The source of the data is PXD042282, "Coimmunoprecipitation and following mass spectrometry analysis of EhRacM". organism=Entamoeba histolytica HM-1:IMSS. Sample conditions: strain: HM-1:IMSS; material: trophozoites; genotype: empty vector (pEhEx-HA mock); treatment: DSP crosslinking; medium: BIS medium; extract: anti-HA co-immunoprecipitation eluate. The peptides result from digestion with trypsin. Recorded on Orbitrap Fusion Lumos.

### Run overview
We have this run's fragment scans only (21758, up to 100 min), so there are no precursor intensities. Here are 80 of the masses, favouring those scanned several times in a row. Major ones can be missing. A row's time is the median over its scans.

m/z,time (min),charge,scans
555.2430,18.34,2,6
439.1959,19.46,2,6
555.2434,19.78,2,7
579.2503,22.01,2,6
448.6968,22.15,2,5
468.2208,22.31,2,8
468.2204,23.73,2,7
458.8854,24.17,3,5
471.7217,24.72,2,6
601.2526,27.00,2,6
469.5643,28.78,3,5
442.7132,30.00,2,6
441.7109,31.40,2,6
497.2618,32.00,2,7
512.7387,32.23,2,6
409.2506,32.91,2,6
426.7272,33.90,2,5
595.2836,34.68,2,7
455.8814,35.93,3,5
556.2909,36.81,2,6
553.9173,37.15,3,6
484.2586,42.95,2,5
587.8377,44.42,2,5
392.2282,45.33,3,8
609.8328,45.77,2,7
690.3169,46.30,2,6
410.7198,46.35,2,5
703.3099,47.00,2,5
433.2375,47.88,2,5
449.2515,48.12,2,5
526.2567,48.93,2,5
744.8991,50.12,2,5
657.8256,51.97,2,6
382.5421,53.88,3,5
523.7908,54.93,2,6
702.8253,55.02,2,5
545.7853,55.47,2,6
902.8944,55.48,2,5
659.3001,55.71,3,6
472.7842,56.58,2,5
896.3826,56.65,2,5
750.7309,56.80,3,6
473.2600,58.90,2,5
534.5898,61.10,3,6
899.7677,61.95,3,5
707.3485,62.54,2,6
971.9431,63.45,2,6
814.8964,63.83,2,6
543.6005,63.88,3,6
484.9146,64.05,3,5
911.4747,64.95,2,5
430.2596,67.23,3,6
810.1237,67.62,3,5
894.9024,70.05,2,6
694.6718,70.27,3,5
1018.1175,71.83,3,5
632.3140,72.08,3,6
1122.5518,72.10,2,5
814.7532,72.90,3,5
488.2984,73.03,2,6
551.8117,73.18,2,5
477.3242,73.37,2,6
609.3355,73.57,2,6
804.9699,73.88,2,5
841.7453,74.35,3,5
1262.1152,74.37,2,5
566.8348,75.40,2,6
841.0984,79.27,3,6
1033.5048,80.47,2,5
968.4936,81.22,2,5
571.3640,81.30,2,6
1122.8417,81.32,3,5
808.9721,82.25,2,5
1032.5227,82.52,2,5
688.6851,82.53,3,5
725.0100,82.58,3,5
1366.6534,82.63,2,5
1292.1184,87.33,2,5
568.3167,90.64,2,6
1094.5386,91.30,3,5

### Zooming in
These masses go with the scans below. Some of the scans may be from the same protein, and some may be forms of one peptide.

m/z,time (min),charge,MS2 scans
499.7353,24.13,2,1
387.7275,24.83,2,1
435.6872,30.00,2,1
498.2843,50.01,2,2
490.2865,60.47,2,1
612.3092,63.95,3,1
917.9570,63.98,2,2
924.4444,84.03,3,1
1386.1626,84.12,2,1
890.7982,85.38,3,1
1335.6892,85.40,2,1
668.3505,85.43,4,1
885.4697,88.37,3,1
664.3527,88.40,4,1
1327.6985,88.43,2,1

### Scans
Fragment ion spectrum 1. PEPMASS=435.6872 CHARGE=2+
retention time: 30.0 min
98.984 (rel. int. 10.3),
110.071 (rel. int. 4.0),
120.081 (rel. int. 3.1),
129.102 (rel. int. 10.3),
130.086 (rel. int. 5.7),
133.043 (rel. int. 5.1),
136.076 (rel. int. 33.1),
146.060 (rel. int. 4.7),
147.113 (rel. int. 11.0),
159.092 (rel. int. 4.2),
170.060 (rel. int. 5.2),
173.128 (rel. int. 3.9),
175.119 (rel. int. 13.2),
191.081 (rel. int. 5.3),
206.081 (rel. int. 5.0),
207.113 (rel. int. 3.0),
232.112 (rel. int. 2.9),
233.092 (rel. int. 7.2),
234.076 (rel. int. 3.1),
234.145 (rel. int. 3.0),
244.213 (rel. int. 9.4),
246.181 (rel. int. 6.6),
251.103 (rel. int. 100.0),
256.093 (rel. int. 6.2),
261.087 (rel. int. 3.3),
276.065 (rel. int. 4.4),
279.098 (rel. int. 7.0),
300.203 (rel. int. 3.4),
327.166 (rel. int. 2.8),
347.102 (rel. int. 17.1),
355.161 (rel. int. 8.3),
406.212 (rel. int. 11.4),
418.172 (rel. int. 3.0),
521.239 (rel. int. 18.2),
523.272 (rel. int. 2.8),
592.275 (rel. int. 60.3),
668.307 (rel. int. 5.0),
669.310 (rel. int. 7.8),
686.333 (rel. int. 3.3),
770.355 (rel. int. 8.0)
Peptide: DYADC(+57.02)VK
Confidence: confident
Protein: Unconventional myosin IB (EHI_110810, C4LUC7)
Ion assignments:
98.984 (rel. int. 10.3) = ?,
110.071 (rel. int. 4.0) = ?,
120.081 (rel. int. 3.1) = ?,
129.102 (rel. int. 10.3) = y1-H2O,
130.086 (rel. int. 5.7) = y1-NH3,
133.043 (rel. int. 5.1) = imm C(cam),
136.076 (rel. int. 33.1) = imm Y,
146.060 (rel. int. 4.7) = ?,
147.113 (rel. int. 11.0) = y1,
159.092 (rel. int. 4.2) = ?,
170.060 (rel. int. 5.2) = ?,
173.128 (rel. int. 3.9) = ?,
175.119 (rel. int. 13.2) = ?,
191.081 (rel. int. 5.3) = ?,
206.081 (rel. int. 5.0) = ?,
207.113 (rel. int. 3.0) = ?,
232.112 (rel. int. 2.9) = ?,
233.092 (rel. int. 7.2) = ?,
234.076 (rel. int. 3.1) = ?,
234.145 (rel. int. 3.0) = ?,
244.213 (rel. int. 9.4) = ?,
246.181 (rel. int. 6.6) = y2,
251.103 (rel. int. 100.0) = a2,
256.093 (rel. int. 6.2) = ?,
261.087 (rel. int. 3.3) = b2-H2O,
276.065 (rel. int. 4.4) = DC(+57.02) internal,
279.098 (rel. int. 7.0) = b2,
300.203 (rel. int. 3.4) = ?,
327.166 (rel. int. 2.8) = ?,
347.102 (rel. int. 17.1) = ADC(+57.02) internal,
355.161 (rel. int. 8.3) = ?,
406.212 (rel. int. 11.4) = y3,
418.172 (rel. int. 3.0) = ?,
521.239 (rel. int. 18.2) = y4,
523.272 (rel. int. 2.8) = ?,
592.275 (rel. int. 60.3) = y5,
668.307 (rel. int. 5.0) = ?,
669.310 (rel. int. 7.8) = ?,
686.333 (rel. int. 3.3) = ?,
770.355 (rel. int. 8.0) = ?

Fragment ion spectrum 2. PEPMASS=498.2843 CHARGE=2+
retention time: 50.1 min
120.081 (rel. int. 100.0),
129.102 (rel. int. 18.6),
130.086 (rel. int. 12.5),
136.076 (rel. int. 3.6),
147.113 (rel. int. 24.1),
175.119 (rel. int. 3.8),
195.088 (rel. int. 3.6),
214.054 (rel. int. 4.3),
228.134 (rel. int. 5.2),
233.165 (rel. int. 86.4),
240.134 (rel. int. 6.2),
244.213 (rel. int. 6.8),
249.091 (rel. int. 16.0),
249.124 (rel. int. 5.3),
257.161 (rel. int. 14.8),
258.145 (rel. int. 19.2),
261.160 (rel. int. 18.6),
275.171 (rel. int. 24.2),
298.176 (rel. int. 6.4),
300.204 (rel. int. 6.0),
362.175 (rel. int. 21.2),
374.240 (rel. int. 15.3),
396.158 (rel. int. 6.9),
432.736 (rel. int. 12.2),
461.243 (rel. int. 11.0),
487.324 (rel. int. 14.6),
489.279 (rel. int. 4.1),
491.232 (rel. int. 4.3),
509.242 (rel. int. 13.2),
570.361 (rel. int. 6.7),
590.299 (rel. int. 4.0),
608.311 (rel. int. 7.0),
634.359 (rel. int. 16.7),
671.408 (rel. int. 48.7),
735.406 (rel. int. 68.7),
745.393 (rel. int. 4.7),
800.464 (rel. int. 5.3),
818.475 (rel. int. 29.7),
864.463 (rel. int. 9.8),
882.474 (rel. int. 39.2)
Peptide: IFTM(+15.99)LVQK
Confidence: confident
Protein: Unconventional myosin IB (EHI_110810, C4LUC7)
Ion assignments:
120.081 (rel. int. 100.0) = imm F,
129.102 (rel. int. 18.6) = y1-H2O,
130.086 (rel. int. 12.5) = y1-NH3,
136.076 (rel. int. 3.6) = ?,
147.113 (rel. int. 24.1) = y1,
175.119 (rel. int. 3.8) = ?,
195.088 (rel. int. 3.6) = ?,
214.054 (rel. int. 4.3) = ?,
228.134 (rel. int. 5.2) = VQ internal,
233.165 (rel. int. 86.4) = a2,
240.134 (rel. int. 6.2) = ?,
244.213 (rel. int. 6.8) = ?,
249.091 (rel. int. 16.0) = TM(+15.99) internal,
249.124 (rel. int. 5.3) = FT internal,
257.161 (rel. int. 14.8) = y2-H2O,
258.145 (rel. int. 19.2) = y2-NH3,
261.160 (rel. int. 18.6) = b2,
275.171 (rel. int. 24.2) = y2,
298.176 (rel. int. 6.4) = ?,
300.204 (rel. int. 6.0) = ?,
362.175 (rel. int. 21.2) = TM(+15.99)L internal,
374.240 (rel. int. 15.3) = y3,
396.158 (rel. int. 6.9) = FTM(+15.99) internal,
432.736 (rel. int. 12.2) = y7-H2O^2+,
461.243 (rel. int. 11.0) = TM(+15.99)LV internal,
487.324 (rel. int. 14.6) = y4,
489.279 (rel. int. 4.1) = precursor-H2O^2+,
491.232 (rel. int. 4.3) = b4-H2O,
509.242 (rel. int. 13.2) = b4,
570.361 (rel. int. 6.7) = y5-CH4SO,
590.299 (rel. int. 4.0) = ?,
608.311 (rel. int. 7.0) = ?,
634.359 (rel. int. 16.7) = y5,
671.408 (rel. int. 48.7) = y6-CH4SO,
735.406 (rel. int. 68.7) = y6,
745.393 (rel. int. 4.7) = ?,
800.464 (rel. int. 5.3) = ?,
818.475 (rel. int. 29.7) = y7-CH4SO,
864.463 (rel. int. 9.8) = y7-H2O,
882.474 (rel. int. 39.2) = y7

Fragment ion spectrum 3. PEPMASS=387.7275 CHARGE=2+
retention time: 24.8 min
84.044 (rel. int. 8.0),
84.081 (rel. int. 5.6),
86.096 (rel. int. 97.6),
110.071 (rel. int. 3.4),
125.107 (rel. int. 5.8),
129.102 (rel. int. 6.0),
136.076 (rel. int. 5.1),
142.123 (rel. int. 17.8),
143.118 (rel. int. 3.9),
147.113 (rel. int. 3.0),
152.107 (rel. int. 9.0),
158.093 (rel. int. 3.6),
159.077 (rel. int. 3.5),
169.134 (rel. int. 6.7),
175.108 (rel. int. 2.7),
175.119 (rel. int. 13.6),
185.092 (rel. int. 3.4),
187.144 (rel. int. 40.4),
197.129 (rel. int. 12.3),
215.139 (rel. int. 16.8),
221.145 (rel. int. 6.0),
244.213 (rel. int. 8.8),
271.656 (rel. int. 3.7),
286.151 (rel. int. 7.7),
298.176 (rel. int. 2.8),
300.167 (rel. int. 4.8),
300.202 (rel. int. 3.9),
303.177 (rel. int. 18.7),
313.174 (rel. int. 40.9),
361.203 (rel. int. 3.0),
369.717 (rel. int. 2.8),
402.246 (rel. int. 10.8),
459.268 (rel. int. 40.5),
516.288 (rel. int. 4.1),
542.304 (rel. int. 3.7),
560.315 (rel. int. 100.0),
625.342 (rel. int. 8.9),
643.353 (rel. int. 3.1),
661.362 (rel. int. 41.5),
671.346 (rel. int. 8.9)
Peptide: LTTGVGAR
Confidence: confident
Protein: Unconventional myosin IB (EHI_110810, C4LUC7)
Ion assignments:
84.044 (rel. int. 8.0) = ?,
84.081 (rel. int. 5.6) = ?,
86.096 (rel. int. 97.6) = imm L/I,
110.071 (rel. int. 3.4) = ?,
125.107 (rel. int. 5.8) = ?,
129.102 (rel. int. 6.0) = ?,
136.076 (rel. int. 5.1) = ?,
142.123 (rel. int. 17.8) = ?,
143.118 (rel. int. 3.9) = ?,
147.113 (rel. int. 3.0) = ?,
152.107 (rel. int. 9.0) = ?,
158.093 (rel. int. 3.6) = y1-NH3,
159.077 (rel. int. 3.5) = TG internal,
169.134 (rel. int. 6.7) = ?,
175.108 (rel. int. 2.7) = ?,
175.119 (rel. int. 13.6) = y1,
185.092 (rel. int. 3.4) = ?,
187.144 (rel. int. 40.4) = a2,
197.129 (rel. int. 12.3) = b2-H2O,
215.139 (rel. int. 16.8) = b2,
221.145 (rel. int. 6.0) = ?,
244.213 (rel. int. 8.8) = ?,
271.656 (rel. int. 3.7) = y6-H2O^2+,
286.151 (rel. int. 7.7) = y3-NH3,
298.176 (rel. int. 2.8) = b3-H2O,
300.167 (rel. int. 4.8) = ?,
300.202 (rel. int. 3.9) = ?,
303.177 (rel. int. 18.7) = y3,
313.174 (rel. int. 40.9) = ?,
361.203 (rel. int. 3.0) = ?,
369.717 (rel. int. 2.8) = ?,
402.246 (rel. int. 10.8) = y4,
459.268 (rel. int. 40.5) = y5,
516.288 (rel. int. 4.1) = ?,
542.304 (rel. int. 3.7) = y6-H2O,
560.315 (rel. int. 100.0) = y6,
625.342 (rel. int. 8.9) = ?,
643.353 (rel. int. 3.1) = y7-H2O,
661.362 (rel. int. 41.5) = y7,
671.346 (rel. int. 8.9) = ?

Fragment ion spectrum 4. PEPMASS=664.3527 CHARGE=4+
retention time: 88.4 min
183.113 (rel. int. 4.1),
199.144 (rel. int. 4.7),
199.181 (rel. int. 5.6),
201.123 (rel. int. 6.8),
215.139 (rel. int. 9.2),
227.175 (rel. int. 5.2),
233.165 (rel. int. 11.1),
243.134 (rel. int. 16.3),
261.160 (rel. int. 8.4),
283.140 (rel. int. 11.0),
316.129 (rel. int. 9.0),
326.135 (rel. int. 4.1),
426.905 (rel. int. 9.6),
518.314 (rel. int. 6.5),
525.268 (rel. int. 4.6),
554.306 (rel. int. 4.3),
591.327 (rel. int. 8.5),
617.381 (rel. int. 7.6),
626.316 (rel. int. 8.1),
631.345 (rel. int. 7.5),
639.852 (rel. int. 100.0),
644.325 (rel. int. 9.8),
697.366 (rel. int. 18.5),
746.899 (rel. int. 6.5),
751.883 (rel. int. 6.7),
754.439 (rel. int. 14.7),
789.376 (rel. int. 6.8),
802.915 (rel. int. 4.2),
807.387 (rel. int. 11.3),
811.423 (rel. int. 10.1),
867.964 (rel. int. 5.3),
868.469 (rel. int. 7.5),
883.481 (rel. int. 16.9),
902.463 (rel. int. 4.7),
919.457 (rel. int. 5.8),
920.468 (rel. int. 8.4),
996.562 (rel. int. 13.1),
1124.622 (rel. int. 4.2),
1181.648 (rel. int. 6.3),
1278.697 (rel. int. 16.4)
Peptide: SALETAAYLLEVDPGQLEHVMLVR
Confidence: confident
Protein: Unconventional myosin IB (EHI_110810, C4LUC7)
Ion assignments:
183.113 (rel. int. 4.1) = ?,
199.144 (rel. int. 4.7) = ?,
199.181 (rel. int. 5.6) = LL-CO internal,
201.123 (rel. int. 6.8) = ?,
215.139 (rel. int. 9.2) = LE-CO internal,
227.175 (rel. int. 5.2) = LL internal,
233.165 (rel. int. 11.1) = ?,
243.134 (rel. int. 16.3) = LE internal,
261.160 (rel. int. 8.4) = ?,
283.140 (rel. int. 11.0) = PGQ internal,
316.129 (rel. int. 9.0) = ?,
326.135 (rel. int. 4.1) = ?,
426.905 (rel. int. 9.6) = y11^3+,
518.314 (rel. int. 6.5) = y4,
525.268 (rel. int. 4.6) = PGQLE internal,
554.306 (rel. int. 4.3) = y9-NH3^2+,
591.327 (rel. int. 8.5) = y10^2+,
617.381 (rel. int. 7.6) = y5,
626.316 (rel. int. 8.1) = b7-H2O,
631.345 (rel. int. 7.5) = y11-NH3^2+,
639.852 (rel. int. 100.0) = y11^2+,
644.325 (rel. int. 9.8) = b7,
697.366 (rel. int. 18.5) = y12^2+,
746.899 (rel. int. 6.5) = y13^2+,
751.883 (rel. int. 6.7) = ?,
754.439 (rel. int. 14.7) = y6,
789.376 (rel. int. 6.8) = b8-H2O,
802.915 (rel. int. 4.2) = y14-NH3^2+,
807.387 (rel. int. 11.3) = b8,
811.423 (rel. int. 10.1) = y14^2+,
867.964 (rel. int. 5.3) = y15^2+,
868.469 (rel. int. 7.5) = y15^2+ M+1,
883.481 (rel. int. 16.9) = y7,
902.463 (rel. int. 4.7) = b9-H2O,
919.457 (rel. int. 5.8) = ?,
920.468 (rel. int. 8.4) = b9,
996.562 (rel. int. 13.1) = y8,
1124.622 (rel. int. 4.2) = y9,
1181.648 (rel. int. 6.3) = y10,
1278.697 (rel. int. 16.4) = y11

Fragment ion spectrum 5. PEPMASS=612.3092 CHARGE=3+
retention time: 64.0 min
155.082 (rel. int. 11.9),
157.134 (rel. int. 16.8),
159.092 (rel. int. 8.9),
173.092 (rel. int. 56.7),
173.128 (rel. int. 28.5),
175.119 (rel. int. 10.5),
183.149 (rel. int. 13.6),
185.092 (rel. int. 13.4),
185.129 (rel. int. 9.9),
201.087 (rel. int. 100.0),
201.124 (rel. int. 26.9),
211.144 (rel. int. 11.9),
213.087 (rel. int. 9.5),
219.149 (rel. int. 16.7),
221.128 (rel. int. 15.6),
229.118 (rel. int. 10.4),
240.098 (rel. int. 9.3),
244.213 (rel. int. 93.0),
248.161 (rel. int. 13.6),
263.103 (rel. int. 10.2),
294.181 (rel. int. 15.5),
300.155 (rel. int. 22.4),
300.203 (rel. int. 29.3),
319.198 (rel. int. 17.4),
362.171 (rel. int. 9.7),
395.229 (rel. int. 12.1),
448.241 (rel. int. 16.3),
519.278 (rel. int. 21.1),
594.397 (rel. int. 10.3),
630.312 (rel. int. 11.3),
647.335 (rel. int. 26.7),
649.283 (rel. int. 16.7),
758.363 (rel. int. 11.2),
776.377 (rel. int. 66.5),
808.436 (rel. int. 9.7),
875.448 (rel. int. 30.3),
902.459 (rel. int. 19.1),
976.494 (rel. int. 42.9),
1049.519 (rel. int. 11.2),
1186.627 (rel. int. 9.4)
Peptide: AEVFDSPLTVEQAEATK
Confidence: confident
Protein: Unconventional myosin IB (EHI_110810, C4LUC7)
Ion assignments:
155.082 (rel. int. 11.9) = ?,
157.134 (rel. int. 16.8) = ?,
159.092 (rel. int. 8.9) = ?,
173.092 (rel. int. 56.7) = a2,
173.128 (rel. int. 28.5) = TV-CO internal,
175.119 (rel. int. 10.5) = ?,
183.149 (rel. int. 13.6) = PL-CO internal,
185.092 (rel. int. 13.4) = SP internal,
185.129 (rel. int. 9.9) = ?,
201.087 (rel. int. 100.0) = b2,
201.124 (rel. int. 26.9) = TV internal,
211.144 (rel. int. 11.9) = PL internal,
213.087 (rel. int. 9.5) = ?,
219.149 (rel. int. 16.7) = ?,
221.128 (rel. int. 15.6) = ?,
229.118 (rel. int. 10.4) = EV internal,
240.098 (rel. int. 9.3) = ?,
244.213 (rel. int. 93.0) = ?,
248.161 (rel. int. 13.6) = y2,
263.103 (rel. int. 10.2) = FD internal,
294.181 (rel. int. 15.5) = ?,
300.155 (rel. int. 22.4) = b3,
300.203 (rel. int. 29.3) = ?,
319.198 (rel. int. 17.4) = y3,
362.171 (rel. int. 9.7) = VFD internal,
395.229 (rel. int. 12.1) = ?,
448.241 (rel. int. 16.3) = y4,
519.278 (rel. int. 21.1) = y5,
594.397 (rel. int. 10.3) = ?,
630.312 (rel. int. 11.3) = y6-NH3,
647.335 (rel. int. 26.7) = y6,
649.283 (rel. int. 16.7) = b6,
758.363 (rel. int. 11.2) = y7-H2O,
776.377 (rel. int. 66.5) = y7,
808.436 (rel. int. 9.7) = ?,
875.448 (rel. int. 30.3) = y8,
902.459 (rel. int. 19.1) = ?,
976.494 (rel. int. 42.9) = y9,
1049.519 (rel. int. 11.2) = ?,
1186.627 (rel. int. 9.4) = y11

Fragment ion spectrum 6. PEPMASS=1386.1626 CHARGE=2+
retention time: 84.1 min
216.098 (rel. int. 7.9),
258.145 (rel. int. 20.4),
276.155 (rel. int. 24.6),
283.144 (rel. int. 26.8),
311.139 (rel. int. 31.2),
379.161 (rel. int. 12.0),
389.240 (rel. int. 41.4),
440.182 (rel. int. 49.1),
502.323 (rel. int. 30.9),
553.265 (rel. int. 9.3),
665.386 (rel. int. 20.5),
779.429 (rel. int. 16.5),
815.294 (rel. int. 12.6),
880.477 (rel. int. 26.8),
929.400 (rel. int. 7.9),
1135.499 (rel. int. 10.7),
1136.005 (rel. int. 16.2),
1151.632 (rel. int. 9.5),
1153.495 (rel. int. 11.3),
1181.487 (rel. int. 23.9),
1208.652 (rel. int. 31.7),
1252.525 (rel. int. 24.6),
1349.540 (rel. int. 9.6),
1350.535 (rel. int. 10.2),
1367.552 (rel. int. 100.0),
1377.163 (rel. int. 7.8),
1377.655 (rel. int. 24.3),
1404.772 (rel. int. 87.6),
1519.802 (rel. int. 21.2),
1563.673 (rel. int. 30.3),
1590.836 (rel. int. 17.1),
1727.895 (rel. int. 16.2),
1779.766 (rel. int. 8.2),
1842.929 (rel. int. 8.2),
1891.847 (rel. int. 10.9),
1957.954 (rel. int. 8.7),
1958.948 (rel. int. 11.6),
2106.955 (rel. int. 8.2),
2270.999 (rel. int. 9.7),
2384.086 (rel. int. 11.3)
Peptide: YFEINFDDHADPVGGTITNYLLEK
Confidence: confident
Protein: Unconventional myosin IB (EHI_110810, C4LUC7)
Ion assignments:
216.098 (rel. int. 7.9) = TN internal,
258.145 (rel. int. 20.4) = y2-H2O,
276.155 (rel. int. 24.6) = y2,
283.144 (rel. int. 26.8) = a2,
311.139 (rel. int. 31.2) = b2,
379.161 (rel. int. 12.0) = TNY internal,
389.240 (rel. int. 41.4) = y3,
440.182 (rel. int. 49.1) = b3,
502.323 (rel. int. 30.9) = y4,
553.265 (rel. int. 9.3) = b4,
665.386 (rel. int. 20.5) = y5,
779.429 (rel. int. 16.5) = y6,
815.294 (rel. int. 12.6) = ?,
880.477 (rel. int. 26.8) = y7,
929.400 (rel. int. 7.9) = b7,
1135.499 (rel. int. 10.7) = b20^2+,
1136.005 (rel. int. 16.2) = b20^2+ M+1,
1151.632 (rel. int. 9.5) = y10,
1153.495 (rel. int. 11.3) = a9,
1181.487 (rel. int. 23.9) = b9,
1208.652 (rel. int. 31.7) = y11,
1252.525 (rel. int. 24.6) = b10,
1349.540 (rel. int. 9.6) = b11-H2O,
1350.535 (rel. int. 10.2) = b11-NH3,
1367.552 (rel. int. 100.0) = b11,
1377.163 (rel. int. 7.8) = precursor-H2O^2+,
1377.655 (rel. int. 24.3) = precursor-NH3^2+,
1404.772 (rel. int. 87.6) = y13,
1519.802 (rel. int. 21.2) = y14,
1563.673 (rel. int. 30.3) = b13,
1590.836 (rel. int. 17.1) = y15,
1727.895 (rel. int. 16.2) = y16,
1779.766 (rel. int. 8.2) = ?,
1842.929 (rel. int. 8.2) = y17,
1891.847 (rel. int. 10.9) = b17,
1957.954 (rel. int. 8.7) = y18,
1958.948 (rel. int. 11.6) = y18 M+1,
2106.955 (rel. int. 8.2) = b19,
2270.999 (rel. int. 9.7) = ?,
2384.086 (rel. int. 11.3) = ?

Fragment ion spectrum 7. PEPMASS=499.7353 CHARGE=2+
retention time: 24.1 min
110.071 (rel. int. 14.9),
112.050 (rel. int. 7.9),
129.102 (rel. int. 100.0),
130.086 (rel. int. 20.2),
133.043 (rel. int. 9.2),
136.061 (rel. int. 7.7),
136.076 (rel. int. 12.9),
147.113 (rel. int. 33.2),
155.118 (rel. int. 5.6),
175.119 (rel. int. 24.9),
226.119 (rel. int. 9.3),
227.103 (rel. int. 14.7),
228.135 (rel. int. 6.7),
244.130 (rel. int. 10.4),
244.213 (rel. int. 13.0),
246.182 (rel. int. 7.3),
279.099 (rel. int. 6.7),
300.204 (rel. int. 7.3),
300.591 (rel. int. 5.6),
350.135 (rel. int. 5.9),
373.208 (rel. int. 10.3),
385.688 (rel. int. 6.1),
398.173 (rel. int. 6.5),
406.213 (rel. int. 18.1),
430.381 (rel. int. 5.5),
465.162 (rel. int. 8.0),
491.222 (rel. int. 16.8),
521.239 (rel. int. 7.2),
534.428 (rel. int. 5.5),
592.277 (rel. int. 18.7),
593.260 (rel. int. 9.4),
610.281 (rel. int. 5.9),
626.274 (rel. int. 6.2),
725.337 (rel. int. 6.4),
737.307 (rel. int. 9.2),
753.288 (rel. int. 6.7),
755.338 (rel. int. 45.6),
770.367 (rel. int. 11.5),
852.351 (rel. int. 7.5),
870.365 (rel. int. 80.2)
Against scan 1, the neutral mass is about 128.10 Da heavier. Shared peaks include scan 1's y1, y2, y3, y4 and y5.
Peptide: KDYADC(+57.02)VK
Confidence: confident
Protein: Unconventional myosin IB (EHI_110810, C4LUC7)
Ion assignments:
110.071 (rel. int. 14.9) = ?,
112.050 (rel. int. 7.9) = ?,
129.102 (rel. int. 100.0) = y1-H2O,
130.086 (rel. int. 20.2) = y1-NH3,
133.043 (rel. int. 9.2) = imm C(cam),
136.061 (rel. int. 7.7) = ?,
136.076 (rel. int. 12.9) = imm Y,
147.113 (rel. int. 33.2) = y1,
155.118 (rel. int. 5.6) = ?,
175.119 (rel. int. 24.9) = ?,
226.119 (rel. int. 9.3) = b2-H2O,
227.103 (rel. int. 14.7) = b2-NH3,
228.135 (rel. int. 6.7) = ?,
244.130 (rel. int. 10.4) = b2,
244.213 (rel. int. 13.0) = ?,
246.182 (rel. int. 7.3) = y2,
279.099 (rel. int. 6.7) = DY internal,
300.204 (rel. int. 7.3) = ?,
300.591 (rel. int. 5.6) = ?,
350.135 (rel. int. 5.9) = DYA internal,
373.208 (rel. int. 10.3) = ?,
385.688 (rel. int. 6.1) = ?,
398.173 (rel. int. 6.5) = ?,
406.213 (rel. int. 18.1) = y3,
430.381 (rel. int. 5.5) = ?,
465.162 (rel. int. 8.0) = DYAD internal,
491.222 (rel. int. 16.8) = precursor-NH3^2+,
521.239 (rel. int. 7.2) = y4,
534.428 (rel. int. 5.5) = ?,
592.277 (rel. int. 18.7) = y5,
593.260 (rel. int. 9.4) = b5,
610.281 (rel. int. 5.9) = ?,
626.274 (rel. int. 6.2) = ?,
725.337 (rel. int. 6.4) = ?,
737.307 (rel. int. 9.2) = ?,
753.288 (rel. int. 6.7) = b6,
755.338 (rel. int. 45.6) = y6,
770.367 (rel. int. 11.5) = ?,
852.351 (rel. int. 7.5) = b7,
870.365 (rel. int. 80.2) = y7

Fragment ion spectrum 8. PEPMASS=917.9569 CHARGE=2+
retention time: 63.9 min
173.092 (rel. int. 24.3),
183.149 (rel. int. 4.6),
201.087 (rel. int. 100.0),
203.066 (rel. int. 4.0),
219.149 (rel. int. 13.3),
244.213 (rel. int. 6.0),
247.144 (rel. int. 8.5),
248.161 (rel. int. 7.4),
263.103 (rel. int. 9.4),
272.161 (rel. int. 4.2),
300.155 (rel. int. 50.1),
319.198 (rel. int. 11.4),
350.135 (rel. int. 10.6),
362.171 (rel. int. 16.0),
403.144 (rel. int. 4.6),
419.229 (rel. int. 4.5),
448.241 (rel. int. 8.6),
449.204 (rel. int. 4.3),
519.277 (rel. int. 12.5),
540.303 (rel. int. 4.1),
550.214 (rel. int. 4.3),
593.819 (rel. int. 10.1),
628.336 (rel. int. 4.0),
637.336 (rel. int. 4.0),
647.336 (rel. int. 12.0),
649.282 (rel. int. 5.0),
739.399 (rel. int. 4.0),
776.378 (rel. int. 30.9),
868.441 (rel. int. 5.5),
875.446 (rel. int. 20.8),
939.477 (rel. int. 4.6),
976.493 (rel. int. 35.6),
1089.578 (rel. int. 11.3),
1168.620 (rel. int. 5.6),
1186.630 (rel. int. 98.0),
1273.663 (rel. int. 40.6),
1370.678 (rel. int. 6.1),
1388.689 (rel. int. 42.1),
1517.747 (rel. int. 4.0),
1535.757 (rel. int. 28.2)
Same neutral mass as scan 5, in a different charge state and at about the same time. The peaks in common include that scan's y3, y4, y5, y6, y7, y8, y9 and y11.
Peptide: AEVFDSPLTVEQAEATK
Confidence: confident
Protein: Unconventional myosin IB (EHI_110810, C4LUC7)
Ion assignments:
173.092 (rel. int. 24.3) = a2,
183.149 (rel. int. 4.6) = ?,
201.087 (rel. int. 100.0) = b2,
203.066 (rel. int. 4.0) = DS internal,
219.149 (rel. int. 13.3) = VF-CO internal,
244.213 (rel. int. 6.0) = ?,
247.144 (rel. int. 8.5) = VF internal,
248.161 (rel. int. 7.4) = y2,
263.103 (rel. int. 9.4) = FD internal,
272.161 (rel. int. 4.2) = a3,
300.155 (rel. int. 50.1) = b3,
319.198 (rel. int. 11.4) = y3,
350.135 (rel. int. 10.6) = FDS internal,
362.171 (rel. int. 16.0) = VFD internal,
403.144 (rel. int. 4.6) = ?,
419.229 (rel. int. 4.5) = ?,
448.241 (rel. int. 8.6) = y4,
449.204 (rel. int. 4.3) = VFDS internal,
519.277 (rel. int. 12.5) = y5,
540.303 (rel. int. 4.1) = PLTVE internal,
550.214 (rel. int. 4.3) = ?,
593.819 (rel. int. 10.1) = y11^2+,
628.336 (rel. int. 4.0) = y12-H2O^2+,
637.336 (rel. int. 4.0) = y12^2+,
647.336 (rel. int. 12.0) = y6,
649.282 (rel. int. 5.0) = b6,
739.399 (rel. int. 4.0) = ?,
776.378 (rel. int. 30.9) = y7,
868.441 (rel. int. 5.5) = ?,
875.446 (rel. int. 20.8) = y8,
939.477 (rel. int. 4.6) = ?,
976.493 (rel. int. 35.6) = y9,
1089.578 (rel. int. 11.3) = y10,
1168.620 (rel. int. 5.6) = y11-H2O,
1186.630 (rel. int. 98.0) = y11,
1273.663 (rel. int. 40.6) = y12,
1370.678 (rel. int. 6.1) = y13-H2O,
1388.689 (rel. int. 42.1) = y13,
1517.747 (rel. int. 4.0) = y14-H2O,
1535.757 (rel. int. 28.2) = y14

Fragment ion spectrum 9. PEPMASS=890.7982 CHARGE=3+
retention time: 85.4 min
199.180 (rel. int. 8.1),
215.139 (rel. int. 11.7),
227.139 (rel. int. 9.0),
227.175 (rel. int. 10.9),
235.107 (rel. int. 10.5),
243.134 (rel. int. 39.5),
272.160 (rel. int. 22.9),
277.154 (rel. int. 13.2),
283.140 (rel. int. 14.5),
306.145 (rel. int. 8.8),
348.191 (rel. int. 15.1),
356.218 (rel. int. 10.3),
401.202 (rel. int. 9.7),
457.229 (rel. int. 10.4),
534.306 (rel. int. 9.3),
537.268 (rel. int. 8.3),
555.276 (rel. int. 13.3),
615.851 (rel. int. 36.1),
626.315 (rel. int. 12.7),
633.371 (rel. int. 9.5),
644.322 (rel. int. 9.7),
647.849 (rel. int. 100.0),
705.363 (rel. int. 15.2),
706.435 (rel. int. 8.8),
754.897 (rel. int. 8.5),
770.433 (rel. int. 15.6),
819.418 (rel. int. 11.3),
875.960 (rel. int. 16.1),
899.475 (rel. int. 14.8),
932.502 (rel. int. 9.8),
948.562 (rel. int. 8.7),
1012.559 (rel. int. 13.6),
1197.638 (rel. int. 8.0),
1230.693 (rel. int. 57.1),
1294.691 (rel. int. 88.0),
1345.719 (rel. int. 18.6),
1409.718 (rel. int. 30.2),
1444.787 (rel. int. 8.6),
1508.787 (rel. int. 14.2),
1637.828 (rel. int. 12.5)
Compared with scan 4, this peptide measures about 15.99 Da heavier. Recurring here: scan 4's b7. Moved by the same mass: scan 4's y4 to 534.306, y5 to 633.371, y6 to 770.433, y7 to 899.475, y8 to 1012.559.
Peptide: SALETAAYLLEVDPGQLEHVM(+15.99)LVR
Confidence: confident
Protein: Unconventional myosin IB (EHI_110810, C4LUC7)
Ion assignments:
199.180 (rel. int. 8.1) = LL-CO internal,
215.139 (rel. int. 11.7) = LE-CO internal,
227.139 (rel. int. 9.0) = ?,
227.175 (rel. int. 10.9) = LL internal,
235.107 (rel. int. 10.5) = AY internal,
243.134 (rel. int. 39.5) = LE internal,
272.160 (rel. int. 22.9) = b3,
277.154 (rel. int. 13.2) = YL internal,
283.140 (rel. int. 14.5) = PGQ internal,
306.145 (rel. int. 8.8) = AAY internal,
348.191 (rel. int. 15.1) = AYL internal,
356.218 (rel. int. 10.3) = LLE internal,
401.202 (rel. int. 9.7) = b4,
457.229 (rel. int. 10.4) = LEVD internal,
534.306 (rel. int. 9.3) = y4,
537.268 (rel. int. 8.3) = ?,
555.276 (rel. int. 13.3) = b6-H2O,
615.851 (rel. int. 36.1) = y11-CH4SO^2+,
626.315 (rel. int. 12.7) = b7-H2O,
633.371 (rel. int. 9.5) = y5,
644.322 (rel. int. 9.7) = b7,
647.849 (rel. int. 100.0) = y11^2+,
705.363 (rel. int. 15.2) = y12^2+,
706.435 (rel. int. 8.8) = y6-CH4SO,
754.897 (rel. int. 8.5) = y13^2+,
770.433 (rel. int. 15.6) = y6,
819.418 (rel. int. 11.3) = y14^2+,
875.960 (rel. int. 16.1) = y15^2+,
899.475 (rel. int. 14.8) = y7,
932.502 (rel. int. 9.8) = y16^2+,
948.562 (rel. int. 8.7) = y8-CH4SO,
1012.559 (rel. int. 13.6) = y8,
1197.638 (rel. int. 8.0) = y10,
1230.693 (rel. int. 57.1) = y11-CH4SO,
1294.691 (rel. int. 88.0) = y11,
1345.719 (rel. int. 18.6) = y12-CH4SO,
1409.718 (rel. int. 30.2) = y12,
1444.787 (rel. int. 8.6) = y13-CH4SO,
1508.787 (rel. int. 14.2) = y13,
1637.828 (rel. int. 12.5) = y14

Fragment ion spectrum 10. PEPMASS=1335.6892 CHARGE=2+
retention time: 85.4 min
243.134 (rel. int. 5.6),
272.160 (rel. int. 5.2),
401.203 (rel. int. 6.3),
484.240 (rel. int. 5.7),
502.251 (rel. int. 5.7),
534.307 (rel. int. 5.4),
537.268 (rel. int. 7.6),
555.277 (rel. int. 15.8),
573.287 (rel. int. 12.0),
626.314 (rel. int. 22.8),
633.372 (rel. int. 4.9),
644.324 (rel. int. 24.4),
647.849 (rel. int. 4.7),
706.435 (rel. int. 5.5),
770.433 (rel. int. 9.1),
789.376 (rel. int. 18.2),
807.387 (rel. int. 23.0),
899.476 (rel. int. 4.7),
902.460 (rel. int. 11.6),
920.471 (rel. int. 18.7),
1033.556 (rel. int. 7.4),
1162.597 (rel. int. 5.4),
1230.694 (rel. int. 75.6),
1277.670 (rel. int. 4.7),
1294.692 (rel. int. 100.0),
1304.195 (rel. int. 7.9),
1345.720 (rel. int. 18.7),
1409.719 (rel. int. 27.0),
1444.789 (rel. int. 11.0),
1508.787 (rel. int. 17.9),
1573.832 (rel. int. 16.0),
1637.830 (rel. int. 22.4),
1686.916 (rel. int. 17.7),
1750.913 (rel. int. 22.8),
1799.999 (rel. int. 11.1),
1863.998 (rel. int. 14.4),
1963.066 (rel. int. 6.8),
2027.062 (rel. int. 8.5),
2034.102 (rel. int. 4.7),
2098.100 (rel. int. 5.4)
Same neutral mass as scan 9, at another charge and at about the same time. The peaks in common include that scan's y4, y5, y6, y7, y11, y12, y13 and y14.
Peptide: SALETAAYLLEVDPGQLEHVM(+15.99)LVR
Confidence: confident
Protein: Unconventional myosin IB (EHI_110810, C4LUC7)
Ion assignments:
243.134 (rel. int. 5.6) = LE internal,
272.160 (rel. int. 5.2) = b3,
401.203 (rel. int. 6.3) = b4,
484.240 (rel. int. 5.7) = b5-H2O,
502.251 (rel. int. 5.7) = b5,
534.307 (rel. int. 5.4) = y4,
537.268 (rel. int. 7.6) = ?,
555.277 (rel. int. 15.8) = b6-H2O,
573.287 (rel. int. 12.0) = b6,
626.314 (rel. int. 22.8) = b7-H2O,
633.372 (rel. int. 4.9) = y5,
644.324 (rel. int. 24.4) = b7,
647.849 (rel. int. 4.7) = ?,
706.435 (rel. int. 5.5) = y6-CH4SO,
770.433 (rel. int. 9.1) = y6,
789.376 (rel. int. 18.2) = b8-H2O,
807.387 (rel. int. 23.0) = b8,
899.476 (rel. int. 4.7) = y7,
902.460 (rel. int. 11.6) = b9-H2O,
920.471 (rel. int. 18.7) = b9,
1033.556 (rel. int. 7.4) = b10,
1162.597 (rel. int. 5.4) = b11,
1230.694 (rel. int. 75.6) = y11-CH4SO,
1277.670 (rel. int. 4.7) = y11-NH3,
1294.692 (rel. int. 100.0) = y11,
1304.195 (rel. int. 7.9) = ?,
1345.720 (rel. int. 18.7) = y12-CH4SO,
1409.719 (rel. int. 27.0) = y12,
1444.789 (rel. int. 11.0) = y13-CH4SO,
1508.787 (rel. int. 17.9) = y13,
1573.832 (rel. int. 16.0) = y14-CH4SO,
1637.830 (rel. int. 22.4) = y14,
1686.916 (rel. int. 17.7) = y15-CH4SO,
1750.913 (rel. int. 22.8) = y15,
1799.999 (rel. int. 11.1) = y16-CH4SO,
1863.998 (rel. int. 14.4) = y16,
1963.066 (rel. int. 6.8) = y17-CH4SO,
2027.062 (rel. int. 8.5) = y17,
2034.102 (rel. int. 4.7) = y18-CH4SO,
2098.100 (rel. int. 5.4) = y18

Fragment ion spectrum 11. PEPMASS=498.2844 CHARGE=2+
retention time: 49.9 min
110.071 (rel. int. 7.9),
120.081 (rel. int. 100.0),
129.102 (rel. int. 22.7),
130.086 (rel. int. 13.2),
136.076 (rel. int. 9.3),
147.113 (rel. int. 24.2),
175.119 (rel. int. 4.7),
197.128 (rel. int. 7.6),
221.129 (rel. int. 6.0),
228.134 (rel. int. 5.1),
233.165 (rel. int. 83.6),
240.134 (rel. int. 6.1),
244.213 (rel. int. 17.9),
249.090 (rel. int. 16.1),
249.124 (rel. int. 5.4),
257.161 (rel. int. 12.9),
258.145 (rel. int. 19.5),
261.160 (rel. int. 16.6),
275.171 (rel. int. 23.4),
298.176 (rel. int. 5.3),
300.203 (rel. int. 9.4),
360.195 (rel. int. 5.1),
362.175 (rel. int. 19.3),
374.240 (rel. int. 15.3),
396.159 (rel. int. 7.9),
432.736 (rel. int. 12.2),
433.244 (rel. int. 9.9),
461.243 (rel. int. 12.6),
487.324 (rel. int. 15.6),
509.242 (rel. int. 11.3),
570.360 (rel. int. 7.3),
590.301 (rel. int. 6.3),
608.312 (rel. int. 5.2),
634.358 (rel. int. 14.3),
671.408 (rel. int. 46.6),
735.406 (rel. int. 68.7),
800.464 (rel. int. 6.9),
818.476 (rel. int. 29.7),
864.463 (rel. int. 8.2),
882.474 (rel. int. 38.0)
Same precursor as scan 2 and at about the same time. The peaks in common include that scan's b4, y1, y2, y3, y4, y5, y6 and y7.
Peptide: IFTM(+15.99)LVQK
Confidence: confident
Protein: Unconventional myosin IB (EHI_110810, C4LUC7)
Ion assignments:
110.071 (rel. int. 7.9) = ?,
120.081 (rel. int. 100.0) = imm F,
129.102 (rel. int. 22.7) = y1-H2O,
130.086 (rel. int. 13.2) = y1-NH3,
136.076 (rel. int. 9.3) = ?,
147.113 (rel. int. 24.2) = y1,
175.119 (rel. int. 4.7) = ?,
197.128 (rel. int. 7.6) = ?,
221.129 (rel. int. 6.0) = FT-CO internal,
228.134 (rel. int. 5.1) = VQ internal,
233.165 (rel. int. 83.6) = a2,
240.134 (rel. int. 6.1) = ?,
244.213 (rel. int. 17.9) = ?,
249.090 (rel. int. 16.1) = TM(+15.99) internal,
249.124 (rel. int. 5.4) = FT internal,
257.161 (rel. int. 12.9) = y2-H2O,
258.145 (rel. int. 19.5) = y2-NH3,
261.160 (rel. int. 16.6) = b2,
275.171 (rel. int. 23.4) = y2,
298.176 (rel. int. 5.3) = ?,
300.203 (rel. int. 9.4) = ?,
360.195 (rel. int. 5.1) = M(+15.99)LV internal,
362.175 (rel. int. 19.3) = TM(+15.99)L internal,
374.240 (rel. int. 15.3) = y3,
396.159 (rel. int. 7.9) = FTM(+15.99) internal,
432.736 (rel. int. 12.2) = y7-H2O^2+,
433.244 (rel. int. 9.9) = ?,
461.243 (rel. int. 12.6) = TM(+15.99)LV internal,
487.324 (rel. int. 15.6) = y4,
509.242 (rel. int. 11.3) = b4,
570.360 (rel. int. 7.3) = y5-CH4SO,
590.301 (rel. int. 6.3) = ?,
608.312 (rel. int. 5.2) = ?,
634.358 (rel. int. 14.3) = y5,
671.408 (rel. int. 46.6) = y6-CH4SO,
735.406 (rel. int. 68.7) = y6,
800.464 (rel. int. 6.9) = ?,
818.476 (rel. int. 29.7) = y7-CH4SO,
864.463 (rel. int. 8.2) = y7-H2O,
882.474 (rel. int. 38.0) = y7

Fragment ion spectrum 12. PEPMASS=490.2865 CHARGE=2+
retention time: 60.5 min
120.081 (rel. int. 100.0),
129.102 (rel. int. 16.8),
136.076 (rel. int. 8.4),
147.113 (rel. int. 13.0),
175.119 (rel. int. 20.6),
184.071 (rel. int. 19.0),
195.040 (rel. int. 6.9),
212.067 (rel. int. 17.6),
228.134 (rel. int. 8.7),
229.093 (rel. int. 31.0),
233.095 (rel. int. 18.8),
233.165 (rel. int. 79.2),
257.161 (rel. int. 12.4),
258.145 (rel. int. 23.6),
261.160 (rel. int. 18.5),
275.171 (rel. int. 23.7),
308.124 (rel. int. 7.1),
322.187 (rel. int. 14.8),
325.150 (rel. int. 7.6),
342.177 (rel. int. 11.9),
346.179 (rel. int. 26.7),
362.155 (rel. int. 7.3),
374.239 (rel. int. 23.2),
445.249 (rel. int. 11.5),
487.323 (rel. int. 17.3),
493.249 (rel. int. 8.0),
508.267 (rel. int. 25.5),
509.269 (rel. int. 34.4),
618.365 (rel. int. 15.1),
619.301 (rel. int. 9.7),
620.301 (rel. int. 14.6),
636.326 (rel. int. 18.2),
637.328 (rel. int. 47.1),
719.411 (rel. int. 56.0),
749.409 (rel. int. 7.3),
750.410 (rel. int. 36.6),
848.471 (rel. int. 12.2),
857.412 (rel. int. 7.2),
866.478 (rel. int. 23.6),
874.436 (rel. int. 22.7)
Relative to scan 2, this peptide measures about 16.00 Da lighter. Recurring here: that scan's b2, y1, y2, y3 and y4. Moved by the same mass: that scan's b4 to 493.249, y5 to 618.365, y6 to 719.411, y7 to 866.478.
Peptide: IFTMLVQK
Confidence: confident
Protein: Unconventional myosin IB (EHI_110810, C4LUC7)
Ion assignments:
120.081 (rel. int. 100.0) = imm F,
129.102 (rel. int. 16.8) = y1-H2O,
136.076 (rel. int. 8.4) = ?,
147.113 (rel. int. 13.0) = y1,
175.119 (rel. int. 20.6) = ?,
184.071 (rel. int. 19.0) = ?,
195.040 (rel. int. 6.9) = ?,
212.067 (rel. int. 17.6) = ?,
228.134 (rel. int. 8.7) = VQ internal,
229.093 (rel. int. 31.0) = ?,
233.095 (rel. int. 18.8) = TM internal,
233.165 (rel. int. 79.2) = a2,
257.161 (rel. int. 12.4) = y2-H2O,
258.145 (rel. int. 23.6) = y2-NH3,
261.160 (rel. int. 18.5) = b2,
275.171 (rel. int. 23.7) = y2,
308.124 (rel. int. 7.1) = ?,
322.187 (rel. int. 14.8) = ?,
325.150 (rel. int. 7.6) = ?,
342.177 (rel. int. 11.9) = ?,
346.179 (rel. int. 26.7) = TML internal,
362.155 (rel. int. 7.3) = ?,
374.239 (rel. int. 23.2) = y3,
445.249 (rel. int. 11.5) = TMLV internal,
487.323 (rel. int. 17.3) = y4,
493.249 (rel. int. 8.0) = b4,
508.267 (rel. int. 25.5) = ?,
509.269 (rel. int. 34.4) = ?,
618.365 (rel. int. 15.1) = y5,
619.301 (rel. int. 9.7) = ?,
620.301 (rel. int. 14.6) = ?,
636.326 (rel. int. 18.2) = ?,
637.328 (rel. int. 47.1) = ?,
719.411 (rel. int. 56.0) = y6,
749.409 (rel. int. 7.3) = ?,
750.410 (rel. int. 36.6) = ?,
848.471 (rel. int. 12.2) = y7-H2O,
857.412 (rel. int. 7.2) = ?,
866.478 (rel. int. 23.6) = y7,
874.436 (rel. int. 22.7) = ?
Likely co-fragmented peptide: NNLQWFR [z=2] - y1 175.119, b2 229.093, y2 322.187, b3 342.177, y3 508.267, y4 636.326, y5 749.409

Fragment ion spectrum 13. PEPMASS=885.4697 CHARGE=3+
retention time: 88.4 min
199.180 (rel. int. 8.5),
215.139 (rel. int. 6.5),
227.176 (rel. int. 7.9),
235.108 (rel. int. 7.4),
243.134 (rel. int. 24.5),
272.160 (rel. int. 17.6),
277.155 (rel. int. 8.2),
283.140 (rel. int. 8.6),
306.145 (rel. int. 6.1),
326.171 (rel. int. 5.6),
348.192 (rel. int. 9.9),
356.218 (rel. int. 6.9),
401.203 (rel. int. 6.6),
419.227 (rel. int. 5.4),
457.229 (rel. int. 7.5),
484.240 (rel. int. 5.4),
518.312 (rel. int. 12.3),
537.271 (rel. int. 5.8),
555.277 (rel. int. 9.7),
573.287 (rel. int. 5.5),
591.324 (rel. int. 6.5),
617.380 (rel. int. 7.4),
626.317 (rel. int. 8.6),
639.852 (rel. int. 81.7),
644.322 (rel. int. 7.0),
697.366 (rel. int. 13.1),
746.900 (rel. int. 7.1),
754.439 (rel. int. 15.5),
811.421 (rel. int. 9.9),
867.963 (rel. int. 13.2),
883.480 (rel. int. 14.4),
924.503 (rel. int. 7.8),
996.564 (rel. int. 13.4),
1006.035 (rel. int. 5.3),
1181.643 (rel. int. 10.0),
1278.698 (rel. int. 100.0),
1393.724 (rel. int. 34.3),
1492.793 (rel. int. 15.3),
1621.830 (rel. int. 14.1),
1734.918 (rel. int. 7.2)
The same neutral mass as scan 4, at another charge and at about the same time. The peaks in common include scan 4's y10, y10^2+, y11, y11^2+, y12^2+, y13^2+, y14^2+ and y15^2+.
Peptide: SALETAAYLLEVDPGQLEHVMLVR
Confidence: confident
Protein: Unconventional myosin IB (EHI_110810, C4LUC7)
Ion assignments:
199.180 (rel. int. 8.5) = LL-CO internal,
215.139 (rel. int. 6.5) = LE-CO internal,
227.176 (rel. int. 7.9) = LL internal,
235.108 (rel. int. 7.4) = AY internal,
243.134 (rel. int. 24.5) = LE internal,
272.160 (rel. int. 17.6) = b3,
277.155 (rel. int. 8.2) = YL internal,
283.140 (rel. int. 8.6) = PGQ internal,
306.145 (rel. int. 6.1) = AAY internal,
326.171 (rel. int. 5.6) = ?,
348.192 (rel. int. 9.9) = AYL internal,
356.218 (rel. int. 6.9) = LLE internal,
401.203 (rel. int. 6.6) = b4,
419.227 (rel. int. 5.4) = AAYL internal,
457.229 (rel. int. 7.5) = LEVD internal,
484.240 (rel. int. 5.4) = b5-H2O,
518.312 (rel. int. 12.3) = y4,
537.271 (rel. int. 5.8) = ?,
555.277 (rel. int. 9.7) = b6-H2O,
573.287 (rel. int. 5.5) = b6,
591.324 (rel. int. 6.5) = y10^2+,
617.380 (rel. int. 7.4) = y5,
626.317 (rel. int. 8.6) = b7-H2O,
639.852 (rel. int. 81.7) = y11^2+,
644.322 (rel. int. 7.0) = b7,
697.366 (rel. int. 13.1) = y12^2+,
746.900 (rel. int. 7.1) = y13^2+,
754.439 (rel. int. 15.5) = y6,
811.421 (rel. int. 9.9) = y14^2+,
867.963 (rel. int. 13.2) = y15^2+,
883.480 (rel. int. 14.4) = y7,
924.503 (rel. int. 7.8) = y16^2+,
996.564 (rel. int. 13.4) = y8,
1006.035 (rel. int. 5.3) = y17^2+,
1181.643 (rel. int. 10.0) = y10,
1278.698 (rel. int. 100.0) = y11,
1393.724 (rel. int. 34.3) = y12,
1492.793 (rel. int. 15.3) = y13,
1621.830 (rel. int. 14.1) = y14,
1734.918 (rel. int. 7.2) = y15

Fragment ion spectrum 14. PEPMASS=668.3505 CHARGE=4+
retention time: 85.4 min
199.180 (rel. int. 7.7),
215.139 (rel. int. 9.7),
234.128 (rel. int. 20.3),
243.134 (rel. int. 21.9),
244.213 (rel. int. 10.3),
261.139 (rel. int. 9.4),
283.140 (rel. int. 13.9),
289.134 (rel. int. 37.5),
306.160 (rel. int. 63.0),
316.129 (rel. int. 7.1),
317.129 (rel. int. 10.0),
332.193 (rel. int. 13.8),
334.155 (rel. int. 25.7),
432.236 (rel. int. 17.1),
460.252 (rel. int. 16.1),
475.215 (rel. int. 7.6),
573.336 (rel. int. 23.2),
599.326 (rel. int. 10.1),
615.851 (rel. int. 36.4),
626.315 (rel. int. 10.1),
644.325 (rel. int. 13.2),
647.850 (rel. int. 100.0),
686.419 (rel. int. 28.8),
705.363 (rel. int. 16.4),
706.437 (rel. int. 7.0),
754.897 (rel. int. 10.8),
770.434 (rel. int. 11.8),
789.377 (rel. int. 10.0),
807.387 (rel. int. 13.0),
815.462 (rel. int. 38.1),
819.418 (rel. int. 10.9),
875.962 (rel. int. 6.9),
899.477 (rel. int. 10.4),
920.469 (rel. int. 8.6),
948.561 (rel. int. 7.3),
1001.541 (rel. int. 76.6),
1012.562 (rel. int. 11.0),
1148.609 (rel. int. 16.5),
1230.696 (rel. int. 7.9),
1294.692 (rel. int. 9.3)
The same neutral mass as scan 9, at another charge and at about the same time. Recurring here: that scan's y7, y8, y11, y11^2+, y12^2+, y13^2+, y14^2+ and y15^2+.
Peptide: SALETAAYLLEVDPGQLEHVM(+15.99)LVR
Confidence: probable
Protein: Unconventional myosin IB (EHI_110810, C4LUC7)
Ion assignments:
199.180 (rel. int. 7.7) = ?,
215.139 (rel. int. 9.7) = ?,
234.128 (rel. int. 20.3) = ?,
243.134 (rel. int. 21.9) = ?,
244.213 (rel. int. 10.3) = ?,
261.139 (rel. int. 9.4) = ?,
283.140 (rel. int. 13.9) = PGQ internal,
289.134 (rel. int. 37.5) = ?,
306.160 (rel. int. 63.0) = ?,
316.129 (rel. int. 7.1) = ?,
317.129 (rel. int. 10.0) = ?,
332.193 (rel. int. 13.8) = ?,
334.155 (rel. int. 25.7) = ?,
432.236 (rel. int. 17.1) = y11^3+,
460.252 (rel. int. 16.1) = ?,
475.215 (rel. int. 7.6) = ?,
573.336 (rel. int. 23.2) = ?,
599.326 (rel. int. 10.1) = y10^2+,
615.851 (rel. int. 36.4) = y11-CH4SO^2+,
626.315 (rel. int. 10.1) = b7-H2O,
644.325 (rel. int. 13.2) = b7,
647.850 (rel. int. 100.0) = y11^2+,
686.419 (rel. int. 28.8) = ?,
705.363 (rel. int. 16.4) = y12^2+,
706.437 (rel. int. 7.0) = y6-CH4SO,
754.897 (rel. int. 10.8) = y13^2+,
770.434 (rel. int. 11.8) = y6,
789.377 (rel. int. 10.0) = b8-H2O,
807.387 (rel. int. 13.0) = b8,
815.462 (rel. int. 38.1) = ?,
819.418 (rel. int. 10.9) = y14^2+,
875.962 (rel. int. 6.9) = y15^2+,
899.477 (rel. int. 10.4) = y7,
920.469 (rel. int. 8.6) = b9,
948.561 (rel. int. 7.3) = y8-CH4SO,
1001.541 (rel. int. 76.6) = ?,
1012.562 (rel. int. 11.0) = y8,
1148.609 (rel. int. 16.5) = ?,
1230.696 (rel. int. 7.9) = y11-CH4SO,
1294.692 (rel. int. 9.3) = y11
Likely co-fragmented peptide: WFWELLQNAK [z=2] - y3 332.193, b2 334.155, y4 460.252, y5 573.336, y6 686.419, y7 815.462, y8 1001.541, y9 1148.609

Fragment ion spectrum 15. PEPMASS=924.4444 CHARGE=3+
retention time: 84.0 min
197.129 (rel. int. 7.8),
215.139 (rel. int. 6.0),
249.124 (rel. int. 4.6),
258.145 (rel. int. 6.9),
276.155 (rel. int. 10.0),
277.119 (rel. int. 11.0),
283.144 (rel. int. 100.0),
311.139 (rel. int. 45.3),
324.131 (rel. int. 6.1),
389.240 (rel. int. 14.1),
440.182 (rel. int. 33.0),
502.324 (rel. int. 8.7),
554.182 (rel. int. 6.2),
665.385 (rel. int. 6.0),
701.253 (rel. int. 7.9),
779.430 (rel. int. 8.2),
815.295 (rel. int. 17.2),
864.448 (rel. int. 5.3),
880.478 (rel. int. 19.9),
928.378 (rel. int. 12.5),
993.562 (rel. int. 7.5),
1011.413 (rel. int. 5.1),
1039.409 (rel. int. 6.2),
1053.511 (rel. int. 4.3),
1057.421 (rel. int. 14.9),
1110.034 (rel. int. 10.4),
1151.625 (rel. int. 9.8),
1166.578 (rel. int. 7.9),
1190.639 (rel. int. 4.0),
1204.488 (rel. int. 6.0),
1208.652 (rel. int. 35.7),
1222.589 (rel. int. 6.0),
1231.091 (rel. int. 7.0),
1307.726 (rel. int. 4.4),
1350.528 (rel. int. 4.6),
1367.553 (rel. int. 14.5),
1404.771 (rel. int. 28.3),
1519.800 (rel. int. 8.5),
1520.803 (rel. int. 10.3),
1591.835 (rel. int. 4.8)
Same neutral mass as scan 6, at another charge and at about the same time. The peaks in common include that scan's y4, y5, y6, y7, y10, y11, y13 and y14.
Peptide: YFEINFDDHADPVGGTITNYLLEK
Confidence: confident
Protein: Unconventional myosin IB (EHI_110810, C4LUC7)
Ion assignments:
197.129 (rel. int. 7.8) = PV internal,
215.139 (rel. int. 6.0) = TI internal,
249.124 (rel. int. 4.6) = FE-CO internal,
258.145 (rel. int. 6.9) = y2-H2O,
276.155 (rel. int. 10.0) = y2,
277.119 (rel. int. 11.0) = FE internal,
283.144 (rel. int. 100.0) = a2,
311.139 (rel. int. 45.3) = b2,
324.131 (rel. int. 6.1) = DHA internal,
389.240 (rel. int. 14.1) = y3,
440.182 (rel. int. 33.0) = b3,
502.324 (rel. int. 8.7) = y4,
554.182 (rel. int. 6.2) = ?,
665.385 (rel. int. 6.0) = y5,
701.253 (rel. int. 7.9) = ?,
779.430 (rel. int. 8.2) = y6,
815.295 (rel. int. 17.2) = ?,
864.448 (rel. int. 5.3) = y16^2+,
880.478 (rel. int. 19.9) = y7,
928.378 (rel. int. 12.5) = ?,
993.562 (rel. int. 7.5) = y8,
1011.413 (rel. int. 5.1) = ?,
1039.409 (rel. int. 6.2) = ?,
1053.511 (rel. int. 4.3) = ?,
1057.421 (rel. int. 14.9) = ?,
1110.034 (rel. int. 10.4) = y20^2+,
1151.625 (rel. int. 9.8) = y10,
1166.578 (rel. int. 7.9) = y21^2+,
1190.639 (rel. int. 4.0) = y11-H2O,
1204.488 (rel. int. 6.0) = ?,
1208.652 (rel. int. 35.7) = y11,
1222.589 (rel. int. 6.0) = y22-NH3^2+,
1231.091 (rel. int. 7.0) = y22^2+,
1307.726 (rel. int. 4.4) = y12,
1350.528 (rel. int. 4.6) = b11-NH3,
1367.553 (rel. int. 14.5) = b11,
1404.771 (rel. int. 28.3) = y13,
1519.800 (rel. int. 8.5) = y14,
1520.803 (rel. int. 10.3) = y14 M+1,
1591.835 (rel. int. 4.8) = ?

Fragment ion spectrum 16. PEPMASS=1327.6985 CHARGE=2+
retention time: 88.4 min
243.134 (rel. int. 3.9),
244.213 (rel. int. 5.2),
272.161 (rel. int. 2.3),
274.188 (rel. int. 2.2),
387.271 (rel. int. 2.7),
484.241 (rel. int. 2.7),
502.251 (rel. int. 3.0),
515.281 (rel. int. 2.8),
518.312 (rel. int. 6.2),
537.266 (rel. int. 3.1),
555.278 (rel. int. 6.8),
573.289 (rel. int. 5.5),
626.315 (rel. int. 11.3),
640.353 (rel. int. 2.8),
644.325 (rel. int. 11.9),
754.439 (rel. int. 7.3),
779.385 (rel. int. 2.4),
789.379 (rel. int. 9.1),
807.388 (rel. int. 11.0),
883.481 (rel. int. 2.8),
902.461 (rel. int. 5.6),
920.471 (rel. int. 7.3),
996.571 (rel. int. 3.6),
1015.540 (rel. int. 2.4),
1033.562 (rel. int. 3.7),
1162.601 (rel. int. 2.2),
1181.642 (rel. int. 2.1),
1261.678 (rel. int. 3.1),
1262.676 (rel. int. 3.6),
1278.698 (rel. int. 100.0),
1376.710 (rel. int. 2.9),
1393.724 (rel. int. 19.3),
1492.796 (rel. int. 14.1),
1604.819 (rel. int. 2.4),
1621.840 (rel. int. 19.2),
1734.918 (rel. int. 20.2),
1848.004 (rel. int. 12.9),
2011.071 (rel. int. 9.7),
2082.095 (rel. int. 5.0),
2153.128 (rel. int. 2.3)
Same neutral mass as scan 4, at another charge and at about the same time. Shared peaks include that scan's b8, b9, y4, y6, y7, y8, y10 and y11.
Peptide: SALETAAYLLEVDPGQLEHVMLVR
Confidence: confident
Protein: Unconventional myosin IB (EHI_110810, C4LUC7)
Ion assignments:
243.134 (rel. int. 3.9) = LE internal,
244.213 (rel. int. 5.2) = ?,
272.161 (rel. int. 2.3) = b3,
274.188 (rel. int. 2.2) = y2,
387.271 (rel. int. 2.7) = y3,
484.241 (rel. int. 2.7) = b5-H2O,
502.251 (rel. int. 3.0) = b5,
515.281 (rel. int. 2.8) = ?,
518.312 (rel. int. 6.2) = y4,
537.266 (rel. int. 3.1) = ?,
555.278 (rel. int. 6.8) = b6-H2O,
573.289 (rel. int. 5.5) = b6,
626.315 (rel. int. 11.3) = b7-H2O,
640.353 (rel. int. 2.8) = ?,
644.325 (rel. int. 11.9) = b7,
754.439 (rel. int. 7.3) = y6,
779.385 (rel. int. 2.4) = ?,
789.379 (rel. int. 9.1) = b8-H2O,
807.388 (rel. int. 11.0) = b8,
883.481 (rel. int. 2.8) = y7,
902.461 (rel. int. 5.6) = b9-H2O,
920.471 (rel. int. 7.3) = b9,
996.571 (rel. int. 3.6) = y8,
1015.540 (rel. int. 2.4) = b10-H2O,
1033.562 (rel. int. 3.7) = b10,
1162.601 (rel. int. 2.2) = b11,
1181.642 (rel. int. 2.1) = y10,
1261.678 (rel. int. 3.1) = b12,
1262.676 (rel. int. 3.6) = b12 M+1,
1278.698 (rel. int. 100.0) = y11,
1376.710 (rel. int. 2.9) = ?,
1393.724 (rel. int. 19.3) = y12,
1492.796 (rel. int. 14.1) = y13,
1604.819 (rel. int. 2.4) = y14-NH3,
1621.840 (rel. int. 19.2) = y14,
1734.918 (rel. int. 20.2) = y15,
1848.004 (rel. int. 12.9) = y16,
2011.071 (rel. int. 9.7) = y17,
2082.095 (rel. int. 5.0) = y18,
2153.128 (rel. int. 2.3) = y19

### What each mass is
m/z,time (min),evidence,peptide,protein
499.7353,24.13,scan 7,KDYADC(+57.02)VK,Unconventional myosin IB (C4LUC7)
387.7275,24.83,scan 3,LTTGVGAR,Unconventional myosin IB (C4LUC7)
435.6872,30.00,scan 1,DYADC(+57.02)VK,Unconventional myosin IB (C4LUC7)
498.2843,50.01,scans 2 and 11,IFTM(+15.99)LVQK,Unconventional myosin IB (C4LUC7)
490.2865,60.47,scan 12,IFTMLVQK,Unconventional myosin IB (C4LUC7)
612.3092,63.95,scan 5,AEVFDSPLTVEQAEATK,Unconventional myosin IB (C4LUC7)
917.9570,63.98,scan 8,AEVFDSPLTVEQAEATK,Unconventional myosin IB (C4LUC7)
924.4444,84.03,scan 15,YFEINFDDHADPVGGTITNYLLEK,Unconventional myosin IB (C4LUC7)
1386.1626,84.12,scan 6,YFEINFDDHADPVGGTITNYLLEK,Unconventional myosin IB (C4LUC7)
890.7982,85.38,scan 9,SALETAAYLLEVDPGQLEHVM(+15.99)LVR,Unconventional myosin IB (C4LUC7)
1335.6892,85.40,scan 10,SALETAAYLLEVDPGQLEHVM(+15.99)LVR,Unconventional myosin IB (C4LUC7)
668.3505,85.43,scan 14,SALETAAYLLEVDPGQLEHVM(+15.99)LVR,Unconventional myosin IB (C4LUC7)
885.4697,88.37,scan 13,SALETAAYLLEVDPGQLEHVMLVR,Unconventional myosin IB (C4LUC7)
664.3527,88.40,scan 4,SALETAAYLLEVDPGQLEHVMLVR,Unconventional myosin IB (C4LUC7)
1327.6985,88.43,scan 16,SALETAAYLLEVDPGQLEHVMLVR,Unconventional myosin IB (C4LUC7)

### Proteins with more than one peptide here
- Scans 1, 2, 3, 4, 5, 6, 7, 8, 9, 10, 11, 12, 13, 14, 15 and 16: 7 peptides of Unconventional myosin IB (EHI_110810, C4LUC7). These scans cover residues 183-206, 263-270, 314-337, 339-363 and 374-381 of its 1049 residues.